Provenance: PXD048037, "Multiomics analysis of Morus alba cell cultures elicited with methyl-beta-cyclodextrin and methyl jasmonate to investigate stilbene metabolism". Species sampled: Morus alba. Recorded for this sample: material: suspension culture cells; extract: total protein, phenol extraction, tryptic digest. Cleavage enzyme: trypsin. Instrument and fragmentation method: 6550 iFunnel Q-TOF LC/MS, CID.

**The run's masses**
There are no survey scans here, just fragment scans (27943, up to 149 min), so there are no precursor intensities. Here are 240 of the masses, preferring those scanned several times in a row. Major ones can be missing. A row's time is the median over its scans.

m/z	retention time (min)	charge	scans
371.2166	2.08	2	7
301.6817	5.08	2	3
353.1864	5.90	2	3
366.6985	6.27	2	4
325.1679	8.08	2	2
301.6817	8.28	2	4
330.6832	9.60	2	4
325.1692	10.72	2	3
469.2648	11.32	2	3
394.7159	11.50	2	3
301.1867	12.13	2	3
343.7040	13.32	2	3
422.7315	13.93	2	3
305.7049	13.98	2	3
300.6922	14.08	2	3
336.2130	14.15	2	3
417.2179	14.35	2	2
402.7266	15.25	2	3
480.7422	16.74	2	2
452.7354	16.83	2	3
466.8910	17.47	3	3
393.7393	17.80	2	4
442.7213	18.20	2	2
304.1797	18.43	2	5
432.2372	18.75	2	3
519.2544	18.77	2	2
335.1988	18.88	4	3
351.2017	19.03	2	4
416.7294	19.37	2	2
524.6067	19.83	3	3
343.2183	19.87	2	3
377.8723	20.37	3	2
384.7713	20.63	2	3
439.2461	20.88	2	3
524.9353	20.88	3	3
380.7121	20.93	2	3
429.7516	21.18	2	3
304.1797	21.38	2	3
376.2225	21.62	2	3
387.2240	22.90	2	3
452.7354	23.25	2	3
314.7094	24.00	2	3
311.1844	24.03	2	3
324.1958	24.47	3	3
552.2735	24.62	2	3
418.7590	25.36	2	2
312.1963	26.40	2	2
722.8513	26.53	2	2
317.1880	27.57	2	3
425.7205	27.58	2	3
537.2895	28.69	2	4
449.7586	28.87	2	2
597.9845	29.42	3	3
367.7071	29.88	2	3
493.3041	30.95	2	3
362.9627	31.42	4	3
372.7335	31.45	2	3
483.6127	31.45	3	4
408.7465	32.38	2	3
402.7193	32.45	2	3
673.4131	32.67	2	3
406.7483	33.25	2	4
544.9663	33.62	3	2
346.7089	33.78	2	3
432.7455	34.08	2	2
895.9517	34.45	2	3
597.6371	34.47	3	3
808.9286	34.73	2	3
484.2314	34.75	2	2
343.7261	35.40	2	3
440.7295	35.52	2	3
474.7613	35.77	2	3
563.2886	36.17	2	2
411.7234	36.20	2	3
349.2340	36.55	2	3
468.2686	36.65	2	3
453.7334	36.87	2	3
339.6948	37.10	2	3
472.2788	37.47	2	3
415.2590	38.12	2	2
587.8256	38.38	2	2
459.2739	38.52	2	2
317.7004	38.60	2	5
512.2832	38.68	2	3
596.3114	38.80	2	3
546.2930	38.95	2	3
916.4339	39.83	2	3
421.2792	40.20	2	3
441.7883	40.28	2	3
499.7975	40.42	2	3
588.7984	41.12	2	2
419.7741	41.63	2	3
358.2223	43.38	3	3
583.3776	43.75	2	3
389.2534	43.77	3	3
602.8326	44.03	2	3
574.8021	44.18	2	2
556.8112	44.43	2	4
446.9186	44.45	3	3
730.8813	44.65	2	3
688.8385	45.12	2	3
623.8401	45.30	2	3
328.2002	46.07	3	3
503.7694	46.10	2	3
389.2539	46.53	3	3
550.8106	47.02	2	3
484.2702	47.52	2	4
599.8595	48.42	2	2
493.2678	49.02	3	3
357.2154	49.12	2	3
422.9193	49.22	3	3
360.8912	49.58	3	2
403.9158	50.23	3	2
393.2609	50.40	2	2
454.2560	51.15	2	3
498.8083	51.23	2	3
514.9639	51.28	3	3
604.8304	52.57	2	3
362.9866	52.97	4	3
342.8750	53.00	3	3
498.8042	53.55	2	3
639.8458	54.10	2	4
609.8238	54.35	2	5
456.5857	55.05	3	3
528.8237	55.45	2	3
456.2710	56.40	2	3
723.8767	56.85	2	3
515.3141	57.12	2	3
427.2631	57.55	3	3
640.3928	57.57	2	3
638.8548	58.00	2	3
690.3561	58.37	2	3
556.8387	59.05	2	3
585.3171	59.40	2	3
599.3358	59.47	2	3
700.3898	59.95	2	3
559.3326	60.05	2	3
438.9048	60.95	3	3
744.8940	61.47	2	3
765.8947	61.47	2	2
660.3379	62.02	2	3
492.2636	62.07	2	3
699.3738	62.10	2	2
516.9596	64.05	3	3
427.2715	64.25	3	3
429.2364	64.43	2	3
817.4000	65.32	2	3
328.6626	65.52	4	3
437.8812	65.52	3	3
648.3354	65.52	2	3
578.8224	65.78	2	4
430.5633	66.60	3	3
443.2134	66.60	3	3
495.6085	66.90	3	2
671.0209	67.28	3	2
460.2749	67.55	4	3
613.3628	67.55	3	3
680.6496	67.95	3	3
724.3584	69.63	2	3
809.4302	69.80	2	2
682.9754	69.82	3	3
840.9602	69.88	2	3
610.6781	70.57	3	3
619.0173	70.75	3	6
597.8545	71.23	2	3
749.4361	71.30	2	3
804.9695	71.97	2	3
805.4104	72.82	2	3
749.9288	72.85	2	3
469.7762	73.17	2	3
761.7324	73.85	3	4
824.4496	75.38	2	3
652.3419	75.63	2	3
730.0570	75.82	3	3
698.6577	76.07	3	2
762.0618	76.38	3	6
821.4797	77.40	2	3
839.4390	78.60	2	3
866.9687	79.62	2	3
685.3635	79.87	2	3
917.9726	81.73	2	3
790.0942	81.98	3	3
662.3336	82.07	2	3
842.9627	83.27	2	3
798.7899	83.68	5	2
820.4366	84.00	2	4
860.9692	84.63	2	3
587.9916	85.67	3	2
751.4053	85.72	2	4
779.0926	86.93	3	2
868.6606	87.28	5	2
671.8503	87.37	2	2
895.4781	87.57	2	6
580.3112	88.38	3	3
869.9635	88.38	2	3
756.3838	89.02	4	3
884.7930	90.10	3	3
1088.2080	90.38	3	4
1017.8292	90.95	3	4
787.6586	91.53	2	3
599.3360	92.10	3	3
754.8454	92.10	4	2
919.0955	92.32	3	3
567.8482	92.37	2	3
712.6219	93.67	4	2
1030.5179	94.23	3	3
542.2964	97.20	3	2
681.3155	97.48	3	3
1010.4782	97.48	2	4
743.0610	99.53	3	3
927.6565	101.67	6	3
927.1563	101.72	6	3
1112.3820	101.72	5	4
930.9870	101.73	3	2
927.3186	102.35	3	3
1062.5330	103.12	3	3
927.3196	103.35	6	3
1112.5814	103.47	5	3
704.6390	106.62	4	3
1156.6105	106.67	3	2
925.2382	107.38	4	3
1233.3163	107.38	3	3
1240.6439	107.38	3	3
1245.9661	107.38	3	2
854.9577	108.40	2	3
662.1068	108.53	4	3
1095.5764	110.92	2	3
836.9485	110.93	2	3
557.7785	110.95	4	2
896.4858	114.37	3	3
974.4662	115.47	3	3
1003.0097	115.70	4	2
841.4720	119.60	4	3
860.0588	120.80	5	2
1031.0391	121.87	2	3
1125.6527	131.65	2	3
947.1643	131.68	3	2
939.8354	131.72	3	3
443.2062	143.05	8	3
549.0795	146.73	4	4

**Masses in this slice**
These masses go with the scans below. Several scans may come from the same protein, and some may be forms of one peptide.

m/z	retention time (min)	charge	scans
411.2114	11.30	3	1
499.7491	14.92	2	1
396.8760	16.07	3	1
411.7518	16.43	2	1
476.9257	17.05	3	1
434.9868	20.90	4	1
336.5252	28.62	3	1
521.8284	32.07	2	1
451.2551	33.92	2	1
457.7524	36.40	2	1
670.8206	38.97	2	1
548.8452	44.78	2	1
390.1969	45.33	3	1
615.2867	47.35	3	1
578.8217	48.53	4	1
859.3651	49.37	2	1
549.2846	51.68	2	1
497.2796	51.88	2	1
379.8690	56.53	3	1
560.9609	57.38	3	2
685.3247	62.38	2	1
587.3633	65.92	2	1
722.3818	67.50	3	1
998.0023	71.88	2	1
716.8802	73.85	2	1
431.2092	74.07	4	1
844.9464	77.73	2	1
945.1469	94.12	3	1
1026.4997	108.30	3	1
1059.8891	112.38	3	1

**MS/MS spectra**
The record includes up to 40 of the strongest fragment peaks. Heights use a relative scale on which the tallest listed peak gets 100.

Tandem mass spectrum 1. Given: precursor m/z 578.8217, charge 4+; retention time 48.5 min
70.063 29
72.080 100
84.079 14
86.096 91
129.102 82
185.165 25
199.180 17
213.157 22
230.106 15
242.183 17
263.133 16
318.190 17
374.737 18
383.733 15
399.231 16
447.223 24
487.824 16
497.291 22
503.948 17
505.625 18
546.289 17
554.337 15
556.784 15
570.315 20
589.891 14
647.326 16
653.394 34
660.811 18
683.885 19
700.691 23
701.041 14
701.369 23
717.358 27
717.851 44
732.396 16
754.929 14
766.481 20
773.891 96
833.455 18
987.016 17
ID: VLKPGGTILLYHSQSATVDANK
Reliability: 0.90
Peaks accounted for:
70.06 immonium P
72.08 immonium V
84.08 immonium K-NH3
86.10 immonium L/I
129.10 y1-H2O
185.17 a2
213.16 b2
242.18 internal LK
374.74 b8-H2O^2
447.22 y4
487.82 b10-H2O^2
546.29 y5
647.33 y6
653.39 b7
660.81 y12^2
717.36 y13^2
766.48 b8
773.89 y14^2
833.46 b16^2

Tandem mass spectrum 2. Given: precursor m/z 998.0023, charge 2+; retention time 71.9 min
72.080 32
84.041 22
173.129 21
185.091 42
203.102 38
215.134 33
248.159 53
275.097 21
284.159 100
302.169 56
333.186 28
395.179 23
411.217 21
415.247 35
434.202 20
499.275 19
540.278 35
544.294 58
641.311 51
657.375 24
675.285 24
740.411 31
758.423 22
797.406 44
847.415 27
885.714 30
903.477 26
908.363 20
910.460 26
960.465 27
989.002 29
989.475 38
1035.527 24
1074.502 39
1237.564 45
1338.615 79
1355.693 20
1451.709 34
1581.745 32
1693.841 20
ID: TTVLELTYNYGVTEYTK
Reliability: 0.99
Peaks accounted for:
72.08 immonium V
185.09 b2-H2O
203.10 b2
248.16 y2
284.16 b3-H2O
302.17 b3
411.22 y3
415.25 b4
434.20 internal NYGV
544.29 b5
641.31 y5
657.38 b6
740.41 b7-H2O
758.42 b7
797.41 y7
847.42 y14^2
903.48 b8-H2O
960.47 y8
989.00 parent-H2O^2
989.48 parent-NH3^2
1035.53 b9
1074.50 y9
1237.56 y10
1338.62 y11
1451.71 y12
1693.84 y14

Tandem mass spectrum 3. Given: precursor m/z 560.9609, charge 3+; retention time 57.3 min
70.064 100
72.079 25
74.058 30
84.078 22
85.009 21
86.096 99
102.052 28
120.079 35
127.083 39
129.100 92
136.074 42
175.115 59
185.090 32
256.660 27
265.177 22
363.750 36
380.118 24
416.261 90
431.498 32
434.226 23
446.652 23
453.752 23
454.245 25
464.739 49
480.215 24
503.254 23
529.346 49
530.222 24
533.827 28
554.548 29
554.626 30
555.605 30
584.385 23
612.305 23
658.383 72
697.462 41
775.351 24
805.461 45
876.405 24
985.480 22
ID: VKDPDGYTFELIQR
Reliability: 0.99
Peaks accounted for:
70.06 immonium P
72.08 immonium V
86.10 immonium L/I
120.08 immonium F
136.07 immonium Y
175.12 y1
256.66 y4-NH3^2
265.18 y4^2
416.26 y3
453.75 y7^2
529.35 y4
612.31 b6
658.38 y5
775.35 b7
805.46 y6
876.41 b8

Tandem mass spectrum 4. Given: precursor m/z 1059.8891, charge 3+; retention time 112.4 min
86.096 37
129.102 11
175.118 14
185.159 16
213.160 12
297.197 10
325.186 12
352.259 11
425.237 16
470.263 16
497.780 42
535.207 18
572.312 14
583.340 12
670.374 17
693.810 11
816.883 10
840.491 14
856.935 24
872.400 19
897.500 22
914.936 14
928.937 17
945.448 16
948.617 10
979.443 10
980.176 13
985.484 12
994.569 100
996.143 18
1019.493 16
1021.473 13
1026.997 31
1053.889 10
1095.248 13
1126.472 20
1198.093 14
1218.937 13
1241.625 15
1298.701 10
ID: IVADALISDC[Carbamidomethyl]SQSVFDLITLPGGIPGAANLK with a sodium ion in place of a proton (+21.982 Da) (unlocalised)
Reliability: 0.40
Peaks accounted for:
86.10 immonium L/I
129.10 y1-H2O
213.16 b2
325.19 internal LPGG
470.26 b5
497.78 y11^2
583.34 b6
840.49 y9
897.50 y10
994.57 y11
1053.89 parent-H2O^3
1198.09 y23^2
1241.63 y24^2

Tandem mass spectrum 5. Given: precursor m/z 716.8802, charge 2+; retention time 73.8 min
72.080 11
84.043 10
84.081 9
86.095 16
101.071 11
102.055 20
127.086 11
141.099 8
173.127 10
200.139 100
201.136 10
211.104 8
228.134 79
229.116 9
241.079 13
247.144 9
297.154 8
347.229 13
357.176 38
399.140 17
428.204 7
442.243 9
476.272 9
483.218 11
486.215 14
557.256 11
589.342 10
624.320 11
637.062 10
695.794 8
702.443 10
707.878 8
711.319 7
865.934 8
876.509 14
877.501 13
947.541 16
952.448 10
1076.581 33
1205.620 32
ID: NLEEASSILESLK
Reliability: 0.99
Peaks accounted for:
84.04 immonium E-H2O
84.08 immonium K-NH3
86.10 immonium L/I
102.06 immonium E
200.14 a2
228.13 b2
347.23 y3
357.18 b3
476.27 y4
486.22 b4
557.26 b5
702.44 y6
707.88 parent-H2O^2
876.51 y8
947.54 y9
1076.58 y10
1205.62 y11

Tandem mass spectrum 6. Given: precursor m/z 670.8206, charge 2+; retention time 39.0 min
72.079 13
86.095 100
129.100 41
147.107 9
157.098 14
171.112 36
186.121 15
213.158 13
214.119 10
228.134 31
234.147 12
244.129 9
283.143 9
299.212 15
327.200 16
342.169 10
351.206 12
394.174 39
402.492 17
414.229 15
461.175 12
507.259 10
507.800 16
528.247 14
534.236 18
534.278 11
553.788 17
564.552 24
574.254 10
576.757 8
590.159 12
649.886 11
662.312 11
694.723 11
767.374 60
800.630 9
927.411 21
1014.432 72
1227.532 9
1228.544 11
ID: IGGVSC[Carbamidomethyl]PYIC[Carbamidomethyl]SK
Reliability: 0.99
Peaks accounted for:
72.08 immonium V
86.10 immonium L/I
129.10 y1-H2O
157.10 internal GV
171.11 b2
214.12 internal GGV
228.13 b3
234.15 y2
244.13 internal GVS
327.20 b4
394.17 y3
414.23 b5
507.26 y4
534.24 internal C[Carbamidomethyl]PYI
576.76 y10-H2O^2
662.31 parent-NH3^2
767.37 y6
927.41 y7
1014.43 y8
1227.53 y11
1228.54 y11+i

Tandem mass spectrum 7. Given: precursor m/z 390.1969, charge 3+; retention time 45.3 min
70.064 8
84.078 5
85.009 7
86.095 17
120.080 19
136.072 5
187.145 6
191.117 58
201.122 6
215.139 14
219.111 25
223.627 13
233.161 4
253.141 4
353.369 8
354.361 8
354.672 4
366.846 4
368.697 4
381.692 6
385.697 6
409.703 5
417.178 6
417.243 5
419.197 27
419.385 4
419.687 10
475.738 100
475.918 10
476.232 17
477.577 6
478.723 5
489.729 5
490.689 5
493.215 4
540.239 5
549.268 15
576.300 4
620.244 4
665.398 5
ID: AFLEFDDRR
Reliability: 0.99
Peaks accounted for:
86.10 immonium L/I
120.08 immonium F
191.12 a2
219.11 b2
223.63 y3^2
354.67 y5^2
419.20 y6^2
475.74 y7^2
549.27 y8^2

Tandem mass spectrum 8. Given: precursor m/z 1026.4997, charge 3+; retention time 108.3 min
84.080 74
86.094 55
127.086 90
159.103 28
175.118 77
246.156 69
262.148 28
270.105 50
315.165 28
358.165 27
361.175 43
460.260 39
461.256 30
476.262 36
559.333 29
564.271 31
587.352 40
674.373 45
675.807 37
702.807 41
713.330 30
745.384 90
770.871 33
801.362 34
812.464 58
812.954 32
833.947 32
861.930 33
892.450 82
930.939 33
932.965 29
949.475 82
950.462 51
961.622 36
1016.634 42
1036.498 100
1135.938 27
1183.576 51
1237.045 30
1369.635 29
ID: LFVGGLSFGTDDQSLK[Carbamyl]DAFSGFGEVVDAR
Reliability: 0.40
Peaks accounted for:
86.09 immonium L/I
175.12 y1
246.16 y2
315.17 internal GGLS
587.35 b6
745.38 y7
770.87 y14^2
861.93 y16-H2O^2
892.45 y8
949.48 y9
1036.50 y10
1183.58 y11
1237.05 y23-H2O^2
1369.64 y13

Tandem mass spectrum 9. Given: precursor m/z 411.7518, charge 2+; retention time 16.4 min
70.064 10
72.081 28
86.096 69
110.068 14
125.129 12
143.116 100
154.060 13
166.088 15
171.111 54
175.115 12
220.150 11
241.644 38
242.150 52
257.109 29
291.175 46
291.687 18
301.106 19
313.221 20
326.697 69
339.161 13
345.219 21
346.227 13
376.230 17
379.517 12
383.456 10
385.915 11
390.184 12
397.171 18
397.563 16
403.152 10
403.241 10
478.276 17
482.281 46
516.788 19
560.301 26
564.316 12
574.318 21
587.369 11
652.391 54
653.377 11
ID: unidentified

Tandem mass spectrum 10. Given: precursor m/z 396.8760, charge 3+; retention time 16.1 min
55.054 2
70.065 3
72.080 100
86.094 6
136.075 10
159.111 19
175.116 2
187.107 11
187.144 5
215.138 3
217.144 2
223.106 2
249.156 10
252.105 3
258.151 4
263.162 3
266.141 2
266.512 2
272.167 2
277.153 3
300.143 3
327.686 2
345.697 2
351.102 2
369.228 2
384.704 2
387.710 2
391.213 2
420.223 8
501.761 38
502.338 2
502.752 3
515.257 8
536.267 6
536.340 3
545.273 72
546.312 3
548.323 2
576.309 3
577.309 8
ID: VSYANERPPR
Reliability: 0.99
Peaks accounted for:
70.07 immonium P
72.08 immonium V
136.08 immonium Y
159.11 a2
175.12 y1
187.11 b2
263.16 y4^2
272.17 y2
327.69 y5^2
369.23 y3
384.70 y6^2
420.22 y7^2
501.76 y8^2
536.27 y9-H2O^2
545.27 y9^2

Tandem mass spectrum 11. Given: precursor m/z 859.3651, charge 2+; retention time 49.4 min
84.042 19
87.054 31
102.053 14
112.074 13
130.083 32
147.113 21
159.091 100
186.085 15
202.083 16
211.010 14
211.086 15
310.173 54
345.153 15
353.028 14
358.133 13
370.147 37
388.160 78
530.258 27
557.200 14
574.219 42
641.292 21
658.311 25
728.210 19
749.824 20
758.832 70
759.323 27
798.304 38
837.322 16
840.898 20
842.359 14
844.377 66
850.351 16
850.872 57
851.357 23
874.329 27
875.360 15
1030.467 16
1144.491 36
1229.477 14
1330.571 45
ID: NSWGENWGEQGYYK
Reliability: 0.99
Peaks accounted for:
87.05 a1
102.05 immonium E
130.08 y1-NH3
147.11 y1
159.09 immonium W
186.09 internal QG
202.08 b2
310.17 y2
370.15 b3-H2O
388.16 b3
530.26 y4
557.20 b5-NH3
574.22 b5
641.29 y5-NH3
658.31 y5
749.82 y12-H2O^2
758.83 y12^2
844.38 y7
850.35 parent-H2O^2
874.33 b7
1030.47 y8
1144.49 y9
1330.57 y11

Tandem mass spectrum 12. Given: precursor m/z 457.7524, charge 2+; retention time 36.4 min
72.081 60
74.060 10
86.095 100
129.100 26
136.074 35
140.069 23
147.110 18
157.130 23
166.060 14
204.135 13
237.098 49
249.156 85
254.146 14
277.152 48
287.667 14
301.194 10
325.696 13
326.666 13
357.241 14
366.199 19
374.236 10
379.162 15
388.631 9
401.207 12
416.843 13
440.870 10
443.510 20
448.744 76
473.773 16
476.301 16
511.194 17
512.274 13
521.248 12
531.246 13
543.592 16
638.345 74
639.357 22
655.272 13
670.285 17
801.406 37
ID: LYTYNLK
Reliability: 0.90
Peaks accounted for:
74.06 immonium T
86.10 immonium L/I
129.10 y1-H2O
136.07 immonium Y
147.11 y1
249.16 a2
277.15 b2
374.24 y3
401.21 y6^2
448.74 parent-H2O^2
638.35 y5
801.41 y6

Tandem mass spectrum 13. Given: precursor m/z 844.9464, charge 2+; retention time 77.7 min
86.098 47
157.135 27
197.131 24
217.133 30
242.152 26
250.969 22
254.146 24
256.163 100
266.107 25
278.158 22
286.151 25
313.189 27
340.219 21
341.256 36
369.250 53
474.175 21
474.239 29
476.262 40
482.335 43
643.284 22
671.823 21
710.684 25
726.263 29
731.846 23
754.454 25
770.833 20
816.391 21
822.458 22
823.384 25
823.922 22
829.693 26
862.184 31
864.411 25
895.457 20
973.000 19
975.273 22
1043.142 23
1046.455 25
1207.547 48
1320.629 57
ID: IAAILGDVEAEMVTEK
Reliability: 0.90
Peaks accounted for:
86.10 immonium L/I
157.14 a2
256.16 b3
341.26 a4
369.25 b4
476.26 y4
482.34 b5
1207.55 y11
1320.63 y12

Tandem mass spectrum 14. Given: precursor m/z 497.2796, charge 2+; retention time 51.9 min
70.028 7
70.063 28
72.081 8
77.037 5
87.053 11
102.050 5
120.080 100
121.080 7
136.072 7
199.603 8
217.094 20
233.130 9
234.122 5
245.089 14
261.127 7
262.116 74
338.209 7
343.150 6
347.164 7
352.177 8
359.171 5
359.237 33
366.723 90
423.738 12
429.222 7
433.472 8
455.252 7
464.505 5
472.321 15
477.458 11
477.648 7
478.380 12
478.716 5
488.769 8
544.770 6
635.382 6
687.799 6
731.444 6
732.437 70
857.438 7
ID: FNPYIIAR
Reliability: 0.99
Peaks accounted for:
70.06 immonium P
120.08 immonium F
136.07 immonium Y
234.12 a2
245.09 b2-NH3
262.12 b2
359.17 b3
359.24 y3
366.72 y6^2
423.74 y7^2
472.32 y4
488.77 parent-NH3^2
635.38 y5
732.44 y6

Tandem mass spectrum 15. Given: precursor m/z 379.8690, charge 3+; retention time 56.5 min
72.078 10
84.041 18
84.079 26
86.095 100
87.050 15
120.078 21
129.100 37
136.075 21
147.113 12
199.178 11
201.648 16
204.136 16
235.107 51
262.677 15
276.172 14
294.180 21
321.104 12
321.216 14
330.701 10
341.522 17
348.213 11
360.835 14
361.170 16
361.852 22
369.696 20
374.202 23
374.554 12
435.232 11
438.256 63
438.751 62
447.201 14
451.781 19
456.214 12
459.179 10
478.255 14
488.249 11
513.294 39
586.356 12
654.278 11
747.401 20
ID: DFKPQDLFK
Reliability: 0.99
Peaks accounted for:
86.10 immonium L/I
120.08 immonium F
147.11 y1
204.14 y3^2
235.11 a2
276.17 y2-H2O
294.18 y2
374.20 y6^2
438.26 y7^2
488.25 b4
747.40 y6

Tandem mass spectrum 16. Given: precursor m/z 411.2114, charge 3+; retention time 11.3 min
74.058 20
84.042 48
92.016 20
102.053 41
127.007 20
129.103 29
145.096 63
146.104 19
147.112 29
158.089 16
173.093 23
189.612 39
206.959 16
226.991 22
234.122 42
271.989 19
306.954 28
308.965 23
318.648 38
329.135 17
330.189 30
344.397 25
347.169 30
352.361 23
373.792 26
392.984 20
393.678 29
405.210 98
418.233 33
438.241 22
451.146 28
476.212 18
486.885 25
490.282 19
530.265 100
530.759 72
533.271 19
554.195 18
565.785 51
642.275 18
ID: TASRPWDKDR
Reliability: 0.65
Peaks accounted for:
74.06 a1
145.10 a2
158.09 y1-NH3
173.09 b2
405.21 parent-H2O^3
418.23 y3
530.27 y8^2
533.27 y4
565.79 y9^2

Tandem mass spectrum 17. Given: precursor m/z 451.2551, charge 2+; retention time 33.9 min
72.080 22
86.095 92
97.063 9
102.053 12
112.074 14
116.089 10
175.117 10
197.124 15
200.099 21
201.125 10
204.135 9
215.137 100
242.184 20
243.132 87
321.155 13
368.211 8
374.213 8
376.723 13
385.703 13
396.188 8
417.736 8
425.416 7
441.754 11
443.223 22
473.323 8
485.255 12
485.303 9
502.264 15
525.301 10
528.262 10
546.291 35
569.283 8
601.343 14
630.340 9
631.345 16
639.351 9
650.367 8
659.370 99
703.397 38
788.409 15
ID: LEIDGNIK
Reliability: 0.95
Peaks accounted for:
86.10 immonium L/I
215.14 a2
242.18 y2-H2O
243.13 b2
385.70 y7-H2O^2
528.26 b5
659.37 y6
788.41 y7

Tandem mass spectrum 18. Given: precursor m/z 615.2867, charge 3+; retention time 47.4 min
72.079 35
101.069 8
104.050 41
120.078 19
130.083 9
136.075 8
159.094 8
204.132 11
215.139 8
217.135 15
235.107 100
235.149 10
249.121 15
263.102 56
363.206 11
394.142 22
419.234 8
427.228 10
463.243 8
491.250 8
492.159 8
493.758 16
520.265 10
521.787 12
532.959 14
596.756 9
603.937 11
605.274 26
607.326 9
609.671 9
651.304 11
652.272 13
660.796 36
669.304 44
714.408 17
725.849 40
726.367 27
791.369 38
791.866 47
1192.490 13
ID: DFMIQGGDFDKGNGTGGK
Reliability: 0.90
Peaks accounted for:
104.05 immonium M
204.13 y2
235.11 a2
263.10 b2
394.14 b3
605.27 y13^2
660.80 y14-NH3^2
669.30 y14^2
725.85 y15^2
791.37 y16^2
791.87 y16^2+i

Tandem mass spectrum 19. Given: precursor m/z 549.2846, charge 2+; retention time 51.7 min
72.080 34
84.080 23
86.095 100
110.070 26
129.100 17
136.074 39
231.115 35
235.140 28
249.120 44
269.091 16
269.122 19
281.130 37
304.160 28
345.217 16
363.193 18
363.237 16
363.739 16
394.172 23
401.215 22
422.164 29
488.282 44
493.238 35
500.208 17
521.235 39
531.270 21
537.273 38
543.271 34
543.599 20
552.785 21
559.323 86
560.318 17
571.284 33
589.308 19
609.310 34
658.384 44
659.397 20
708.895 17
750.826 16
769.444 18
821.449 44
ID: EFYVAAIER
Reliability: 0.99
Peaks accounted for:
72.08 immonium V
86.10 immonium L/I
136.07 immonium Y
249.12 a2
304.16 y2
422.16 b3-H2O
488.28 y4
521.24 b4-H2O
559.32 y5
658.38 y6
821.45 y7

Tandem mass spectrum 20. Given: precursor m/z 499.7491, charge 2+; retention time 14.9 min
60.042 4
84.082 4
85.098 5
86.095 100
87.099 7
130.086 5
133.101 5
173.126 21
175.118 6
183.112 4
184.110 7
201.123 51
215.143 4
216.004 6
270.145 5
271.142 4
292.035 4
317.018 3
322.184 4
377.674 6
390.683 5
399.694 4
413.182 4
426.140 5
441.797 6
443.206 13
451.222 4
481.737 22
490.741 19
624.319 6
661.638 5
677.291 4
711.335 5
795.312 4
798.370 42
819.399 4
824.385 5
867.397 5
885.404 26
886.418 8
ID: ISSSSNTFR
Reliability: 0.99
Peaks accounted for:
86.10 immonium L/I
87.10 immonium L/I+i
173.13 a2
175.12 y1
183.11 b2-H2O
201.12 b2
270.15 b3-H2O
322.18 y2
390.68 y7-H2O^2
399.69 y7^2
443.21 y8^2
490.74 parent-H2O^2
624.32 y5
711.34 y6
798.37 y7
824.39 b8
867.40 y8-H2O
885.40 y8

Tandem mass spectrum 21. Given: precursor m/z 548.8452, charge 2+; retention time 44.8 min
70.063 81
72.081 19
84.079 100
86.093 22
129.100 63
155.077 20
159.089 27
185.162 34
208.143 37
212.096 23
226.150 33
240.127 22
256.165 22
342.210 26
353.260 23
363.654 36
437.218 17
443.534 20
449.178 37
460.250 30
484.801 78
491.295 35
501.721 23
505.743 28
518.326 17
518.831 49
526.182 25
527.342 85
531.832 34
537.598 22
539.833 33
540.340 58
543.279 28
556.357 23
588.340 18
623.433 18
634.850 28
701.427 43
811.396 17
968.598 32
ID: KPGLLEK[Carbamyl]LR
Reliability: 0.40
Peaks accounted for:
70.06 immonium P
208.14 b2-H2O
342.21 y5-H2O^2
484.80 y8^2
539.83 parent-H2O^2
540.34 parent-NH3^2
588.34 y4
701.43 y5
968.60 y8

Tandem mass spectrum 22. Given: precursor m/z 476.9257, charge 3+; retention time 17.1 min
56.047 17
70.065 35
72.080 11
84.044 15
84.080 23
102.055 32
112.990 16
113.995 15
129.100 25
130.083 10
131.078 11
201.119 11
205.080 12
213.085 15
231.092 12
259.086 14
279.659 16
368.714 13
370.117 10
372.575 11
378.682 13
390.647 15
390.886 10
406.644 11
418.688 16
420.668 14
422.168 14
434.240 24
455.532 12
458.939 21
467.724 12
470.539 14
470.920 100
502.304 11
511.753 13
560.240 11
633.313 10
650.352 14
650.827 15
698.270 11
ID: EEEEKKPGLLEK
Reliability: 0.50
Peaks accounted for:
70.07 immonium P
84.04 immonium E-H2O
84.08 immonium K-NH3
102.06 a1
370.12 b3-H2O
470.92 parent-H2O^3
511.75 b9-H2O^2
633.31 b11-NH3^2
650.35 y11^2

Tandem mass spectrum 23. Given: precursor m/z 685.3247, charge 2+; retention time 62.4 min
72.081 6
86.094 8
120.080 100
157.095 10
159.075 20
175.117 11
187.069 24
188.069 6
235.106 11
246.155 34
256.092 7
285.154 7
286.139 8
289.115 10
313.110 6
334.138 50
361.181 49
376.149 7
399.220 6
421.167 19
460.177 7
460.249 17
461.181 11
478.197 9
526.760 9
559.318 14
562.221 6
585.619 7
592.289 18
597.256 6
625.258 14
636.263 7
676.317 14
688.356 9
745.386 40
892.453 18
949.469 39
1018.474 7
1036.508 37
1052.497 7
ID: DAFSGFGEVVDAR
Reliability: 0.99
Peaks accounted for:
72.08 immonium V
120.08 immonium F
159.08 a2
175.12 y1
187.07 b2
235.11 internal FS
246.16 y2
286.14 internal GEV
334.14 b3
361.18 y3
421.17 b4
460.18 b5-H2O
460.25 y4
478.20 b5
559.32 y5
592.29 y11^2
625.26 b6
676.32 parent-H2O^2
688.36 y6
745.39 y7
892.45 y8
949.47 y9
1036.51 y10

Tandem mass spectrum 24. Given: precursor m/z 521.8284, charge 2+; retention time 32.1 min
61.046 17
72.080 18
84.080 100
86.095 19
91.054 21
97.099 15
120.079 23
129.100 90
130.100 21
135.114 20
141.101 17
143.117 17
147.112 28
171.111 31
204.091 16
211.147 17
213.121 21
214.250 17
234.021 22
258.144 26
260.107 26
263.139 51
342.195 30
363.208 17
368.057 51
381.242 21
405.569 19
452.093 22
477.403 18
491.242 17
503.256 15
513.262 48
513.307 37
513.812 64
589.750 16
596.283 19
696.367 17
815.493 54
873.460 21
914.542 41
ID: KVLEVVVEK
Reliability: 0.90
Peaks accounted for:
72.08 immonium V
84.08 immonium K-NH3
86.10 immonium L/I
147.11 y1
211.15 b2-NH3
258.14 y2-H2O
513.31 parent-NH3^2
815.49 y7
914.54 y8

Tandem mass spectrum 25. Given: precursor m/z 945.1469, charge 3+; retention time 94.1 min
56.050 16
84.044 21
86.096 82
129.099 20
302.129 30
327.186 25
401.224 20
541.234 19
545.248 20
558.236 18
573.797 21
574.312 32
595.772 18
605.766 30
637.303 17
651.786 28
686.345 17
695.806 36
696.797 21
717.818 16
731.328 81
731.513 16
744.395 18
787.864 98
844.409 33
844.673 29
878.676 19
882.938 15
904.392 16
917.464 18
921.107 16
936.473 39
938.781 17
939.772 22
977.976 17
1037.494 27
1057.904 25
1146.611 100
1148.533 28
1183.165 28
ID: RGEADMMIAGGTEAAIIPIGLGGFVAC[Carbamidomethyl]R
Reliability: 0.90
Peaks accounted for:
84.04 immonium E-H2O
86.10 immonium L/I
545.25 b11^2
573.80 y11^2
595.77 b12^2
651.79 b13-NH3^2
695.81 b14^2
731.33 b15^2
787.86 b16^2
844.41 b17^2
904.39 b8
936.47 y9
977.98 b20^2
1146.61 y11

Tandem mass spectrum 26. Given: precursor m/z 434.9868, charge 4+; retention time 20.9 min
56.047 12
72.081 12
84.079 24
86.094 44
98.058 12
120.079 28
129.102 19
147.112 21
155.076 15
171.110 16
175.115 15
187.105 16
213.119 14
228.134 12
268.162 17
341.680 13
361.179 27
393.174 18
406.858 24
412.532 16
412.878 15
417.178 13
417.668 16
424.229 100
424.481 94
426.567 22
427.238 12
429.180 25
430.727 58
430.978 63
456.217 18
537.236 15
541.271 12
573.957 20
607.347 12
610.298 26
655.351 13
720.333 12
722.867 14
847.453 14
ID: unknown

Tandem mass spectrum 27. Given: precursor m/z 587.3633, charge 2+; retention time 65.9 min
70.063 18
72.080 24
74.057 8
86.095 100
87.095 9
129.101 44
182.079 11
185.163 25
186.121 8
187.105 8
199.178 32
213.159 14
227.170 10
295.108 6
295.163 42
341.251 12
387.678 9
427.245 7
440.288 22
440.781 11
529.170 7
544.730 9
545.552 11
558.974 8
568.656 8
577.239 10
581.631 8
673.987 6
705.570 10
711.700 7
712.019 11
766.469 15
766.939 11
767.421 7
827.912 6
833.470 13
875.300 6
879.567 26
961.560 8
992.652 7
ID: VLKPGGTILLY
Reliability: 0.95
Peaks accounted for:
70.06 immonium P
72.08 immonium V
86.10 immonium L/I
182.08 y1
185.16 a2
213.16 b2
295.16 y2
341.25 b3
440.29 b9^2
766.47 b8
833.47 y8
879.57 b9
961.56 y9
992.65 b10

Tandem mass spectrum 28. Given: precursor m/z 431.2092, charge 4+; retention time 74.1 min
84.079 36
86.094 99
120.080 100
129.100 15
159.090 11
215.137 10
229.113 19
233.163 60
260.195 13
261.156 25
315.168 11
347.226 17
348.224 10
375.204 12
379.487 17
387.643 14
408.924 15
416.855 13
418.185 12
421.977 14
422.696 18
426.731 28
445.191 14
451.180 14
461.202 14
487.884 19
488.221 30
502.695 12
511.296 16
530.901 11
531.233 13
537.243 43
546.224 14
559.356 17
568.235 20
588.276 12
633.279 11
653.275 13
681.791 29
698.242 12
ID: LFVGGLSFGTDDQSLK with a potassium ion in place of a proton (+37.956 Da) (unlocalised)
Reliability: 0.40
Peaks accounted for:
84.08 immonium K-NH3
86.09 immonium L/I
120.08 immonium F
129.10 y1-H2O
233.16 a2
260.20 y2
261.16 b2
347.23 y3
451.18 y8^2
568.24 y10^2
653.28 y12^2
681.79 y13^2

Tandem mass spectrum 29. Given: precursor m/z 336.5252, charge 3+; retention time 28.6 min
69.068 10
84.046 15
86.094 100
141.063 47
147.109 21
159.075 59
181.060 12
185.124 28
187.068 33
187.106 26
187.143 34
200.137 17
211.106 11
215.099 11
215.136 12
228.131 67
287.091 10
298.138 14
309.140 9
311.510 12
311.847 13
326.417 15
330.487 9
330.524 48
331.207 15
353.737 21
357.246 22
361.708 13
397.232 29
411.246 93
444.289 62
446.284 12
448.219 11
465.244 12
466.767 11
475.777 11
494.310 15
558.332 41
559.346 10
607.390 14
ID: GEDVIHPLK
Reliability: 0.70
Peaks accounted for:
86.09 immonium L/I
159.08 a2
187.07 b2
330.52 parent-H2O^3
353.74 y6^2
357.25 y3
411.25 y7^2
465.24 internal DVIH
466.77 y8-H2O^2
475.78 y8^2
494.31 y4
607.39 y5

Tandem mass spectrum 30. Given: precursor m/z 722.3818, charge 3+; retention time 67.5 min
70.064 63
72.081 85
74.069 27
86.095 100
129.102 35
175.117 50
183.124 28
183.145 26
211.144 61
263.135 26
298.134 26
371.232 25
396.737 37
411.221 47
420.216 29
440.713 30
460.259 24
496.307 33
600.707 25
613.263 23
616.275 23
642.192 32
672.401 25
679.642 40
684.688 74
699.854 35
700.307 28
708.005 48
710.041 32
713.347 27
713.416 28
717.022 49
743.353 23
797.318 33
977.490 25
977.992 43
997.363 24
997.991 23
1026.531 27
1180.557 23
ID: IPAEITAALEPIKDNDEAVR
Reliability: 0.90
Peaks accounted for:
70.06 immonium P
72.08 immonium V
86.10 immonium L/I
175.12 y1
183.15 a2
211.14 b2
298.13 internal PAE
411.22 b4
684.69 y19^3
699.85 y12^2
977.99 y18^2
1026.53 y19^2

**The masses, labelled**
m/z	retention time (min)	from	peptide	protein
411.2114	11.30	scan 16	TASRPWDKDR (uncertain)	3-oxoacyl-[acyl-carrier-protein] synthase (W9S6R3), if the peptide is right
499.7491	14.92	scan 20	ISSSSNTFR	Putative S-adenosylmethionine-dependent methyltransferase (W9QWN6)
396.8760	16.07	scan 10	VSYANERPPR	Glycine-rich RNA-binding protein 2 (W9R7J8)
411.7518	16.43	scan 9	unassigned	-
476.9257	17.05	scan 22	EEEEKKPGLLEK (only a guess)	Dehydrin ERD10 (W9RF95), if the peptide is right
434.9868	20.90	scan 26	unassigned	-
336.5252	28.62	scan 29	GEDVIHPLK (uncertain)	DnaJ-like protein (W9QKT3), if the peptide is right
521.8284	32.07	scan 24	KVLEVVVEK	DnaJ-like protein (W9QKT3)
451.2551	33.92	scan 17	LEIDGNIK	Epidermis-specific secreted glycoprotein EP1 (W9SNF9)
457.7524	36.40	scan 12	LYTYNLK	Epidermis-specific secreted glycoprotein EP1 (W9SNF9)
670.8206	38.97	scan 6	IGGVSC[Carbamidomethyl]PYIC[Carbamidomethyl]SK	Cysteine proteinase 15A (W9S1N3)
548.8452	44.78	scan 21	KPGLLEK[Carbamyl]LR (only a guess)	Dehydrin ERD10 (W9RF95), if the peptide is right
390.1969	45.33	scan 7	AFLEFDDRR	Serine/arginine-rich splicing factor 7 (W9RD44)
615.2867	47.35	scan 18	DFMIQGGDFDKGNGTGGK	Peptidyl-prolyl cis-trans isomerase (W9QW97)
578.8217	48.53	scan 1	VLKPGGTILLYHSQSATVDANK	Anamorsin homolog (W9SI96)
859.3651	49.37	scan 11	NSWGENWGEQGYYK	Cysteine proteinase 15A (W9S1N3)
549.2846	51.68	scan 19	EFYVAAIER	Thioredoxin M3 (W9RYA9)
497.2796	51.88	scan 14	FNPYIIAR	Epidermis-specific secreted glycoprotein EP1 (W9SNF9)
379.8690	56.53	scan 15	DFKPQDLFK	26S proteasome non-ATPase regulatory subunit 10 (W9RCP0)
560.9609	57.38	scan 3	VKDPDGYTFELIQR	Lactoylglutathione lyase (W9R364)
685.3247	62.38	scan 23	DAFSGFGEVVDAR	Glycine-rich RNA-binding protein 2 (W9R7J8)
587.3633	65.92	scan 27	VLKPGGTILLY	Anamorsin homolog (W9SI96)
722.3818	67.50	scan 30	IPAEITAALEPIKDNDEAVR	Methylenetetrahydrofolate reductase (W9R4J3)
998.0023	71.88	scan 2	TTVLELTYNYGVTEYTK	Lactoylglutathione lyase (W9R364)
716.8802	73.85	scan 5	NLEEASSILESLK	Putative S-adenosylmethionine-dependent methyltransferase (W9QWN6)
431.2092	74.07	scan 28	LFVGGLSFGTDDQSLK + a potassium ion in place of a proton (+37.956 Da) (site open) (only a guess)	Glycine-rich RNA-binding protein 2 (W9R7J8), if the peptide is right
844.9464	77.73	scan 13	IAAILGDVEAEMVTEK	SH3 domain-containing protein (W9QY31)
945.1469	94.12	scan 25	RGEADMMIAGGTEAAIIPIGLGGFVAC[Carbamidomethyl]R	3-oxoacyl-[acyl-carrier-protein] synthase (W9S6R3)
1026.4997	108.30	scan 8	LFVGGLSFGTDDQSLK[Carbamyl]DAFSGFGEVVDAR (only a guess)	Glycine-rich RNA-binding protein 2 (W9R7J8), if the peptide is right
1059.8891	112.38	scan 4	IVADALISDC[Carbamidomethyl]SQSVFDLITLPGGIPGAANLK and a sodium ion in place of a proton (+21.982 Da), position not fixed by the fragments (only a guess)	DJ-1/PfpI domain-containing protein (W9S9W0), if the peptide is right

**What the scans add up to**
- Scans 1 and 27: 2 peptides of Anamorsin homolog (L484_014980, W9SI96, Morus notabilis). These scans cover residues 79-100 of its 330 residues.
- Scans 2 and 3: 2 peptides of Lactoylglutathione lyase (L484_018049, W9R364, Morus notabilis). These scans cover residues 137-150 and 206-222 of its 295 residues.
- Scans 5 and 20: 2 peptides of Putative S-adenosylmethionine-dependent methyltransferase (L484_019320, W9QWN6, Morus notabilis). These scans cover residues 40-48 and 311-323 of its 349 residues.
- Scans 6 and 11: 2 peptides of Cysteine proteinase 15A (L484_019413, W9S1N3, Morus notabilis). These scans cover residues 286-297 and 329-342 of its 372 residues.
- Scans 10 and 23: 2 peptides of Glycine-rich RNA-binding protein 2 (L484_002067, W9R7J8, Morus notabilis). These scans cover residues 54-66 and 109-118 of its 151 residues. Scans 8 and 28 may belong here too.
- Scans 12, 14 and 17: 3 peptides of Epidermis-specific secreted glycoprotein EP1 (L484_018656, W9SNF9, Morus notabilis). These scans cover residues 253-260 and 272-286 of its 429 residues.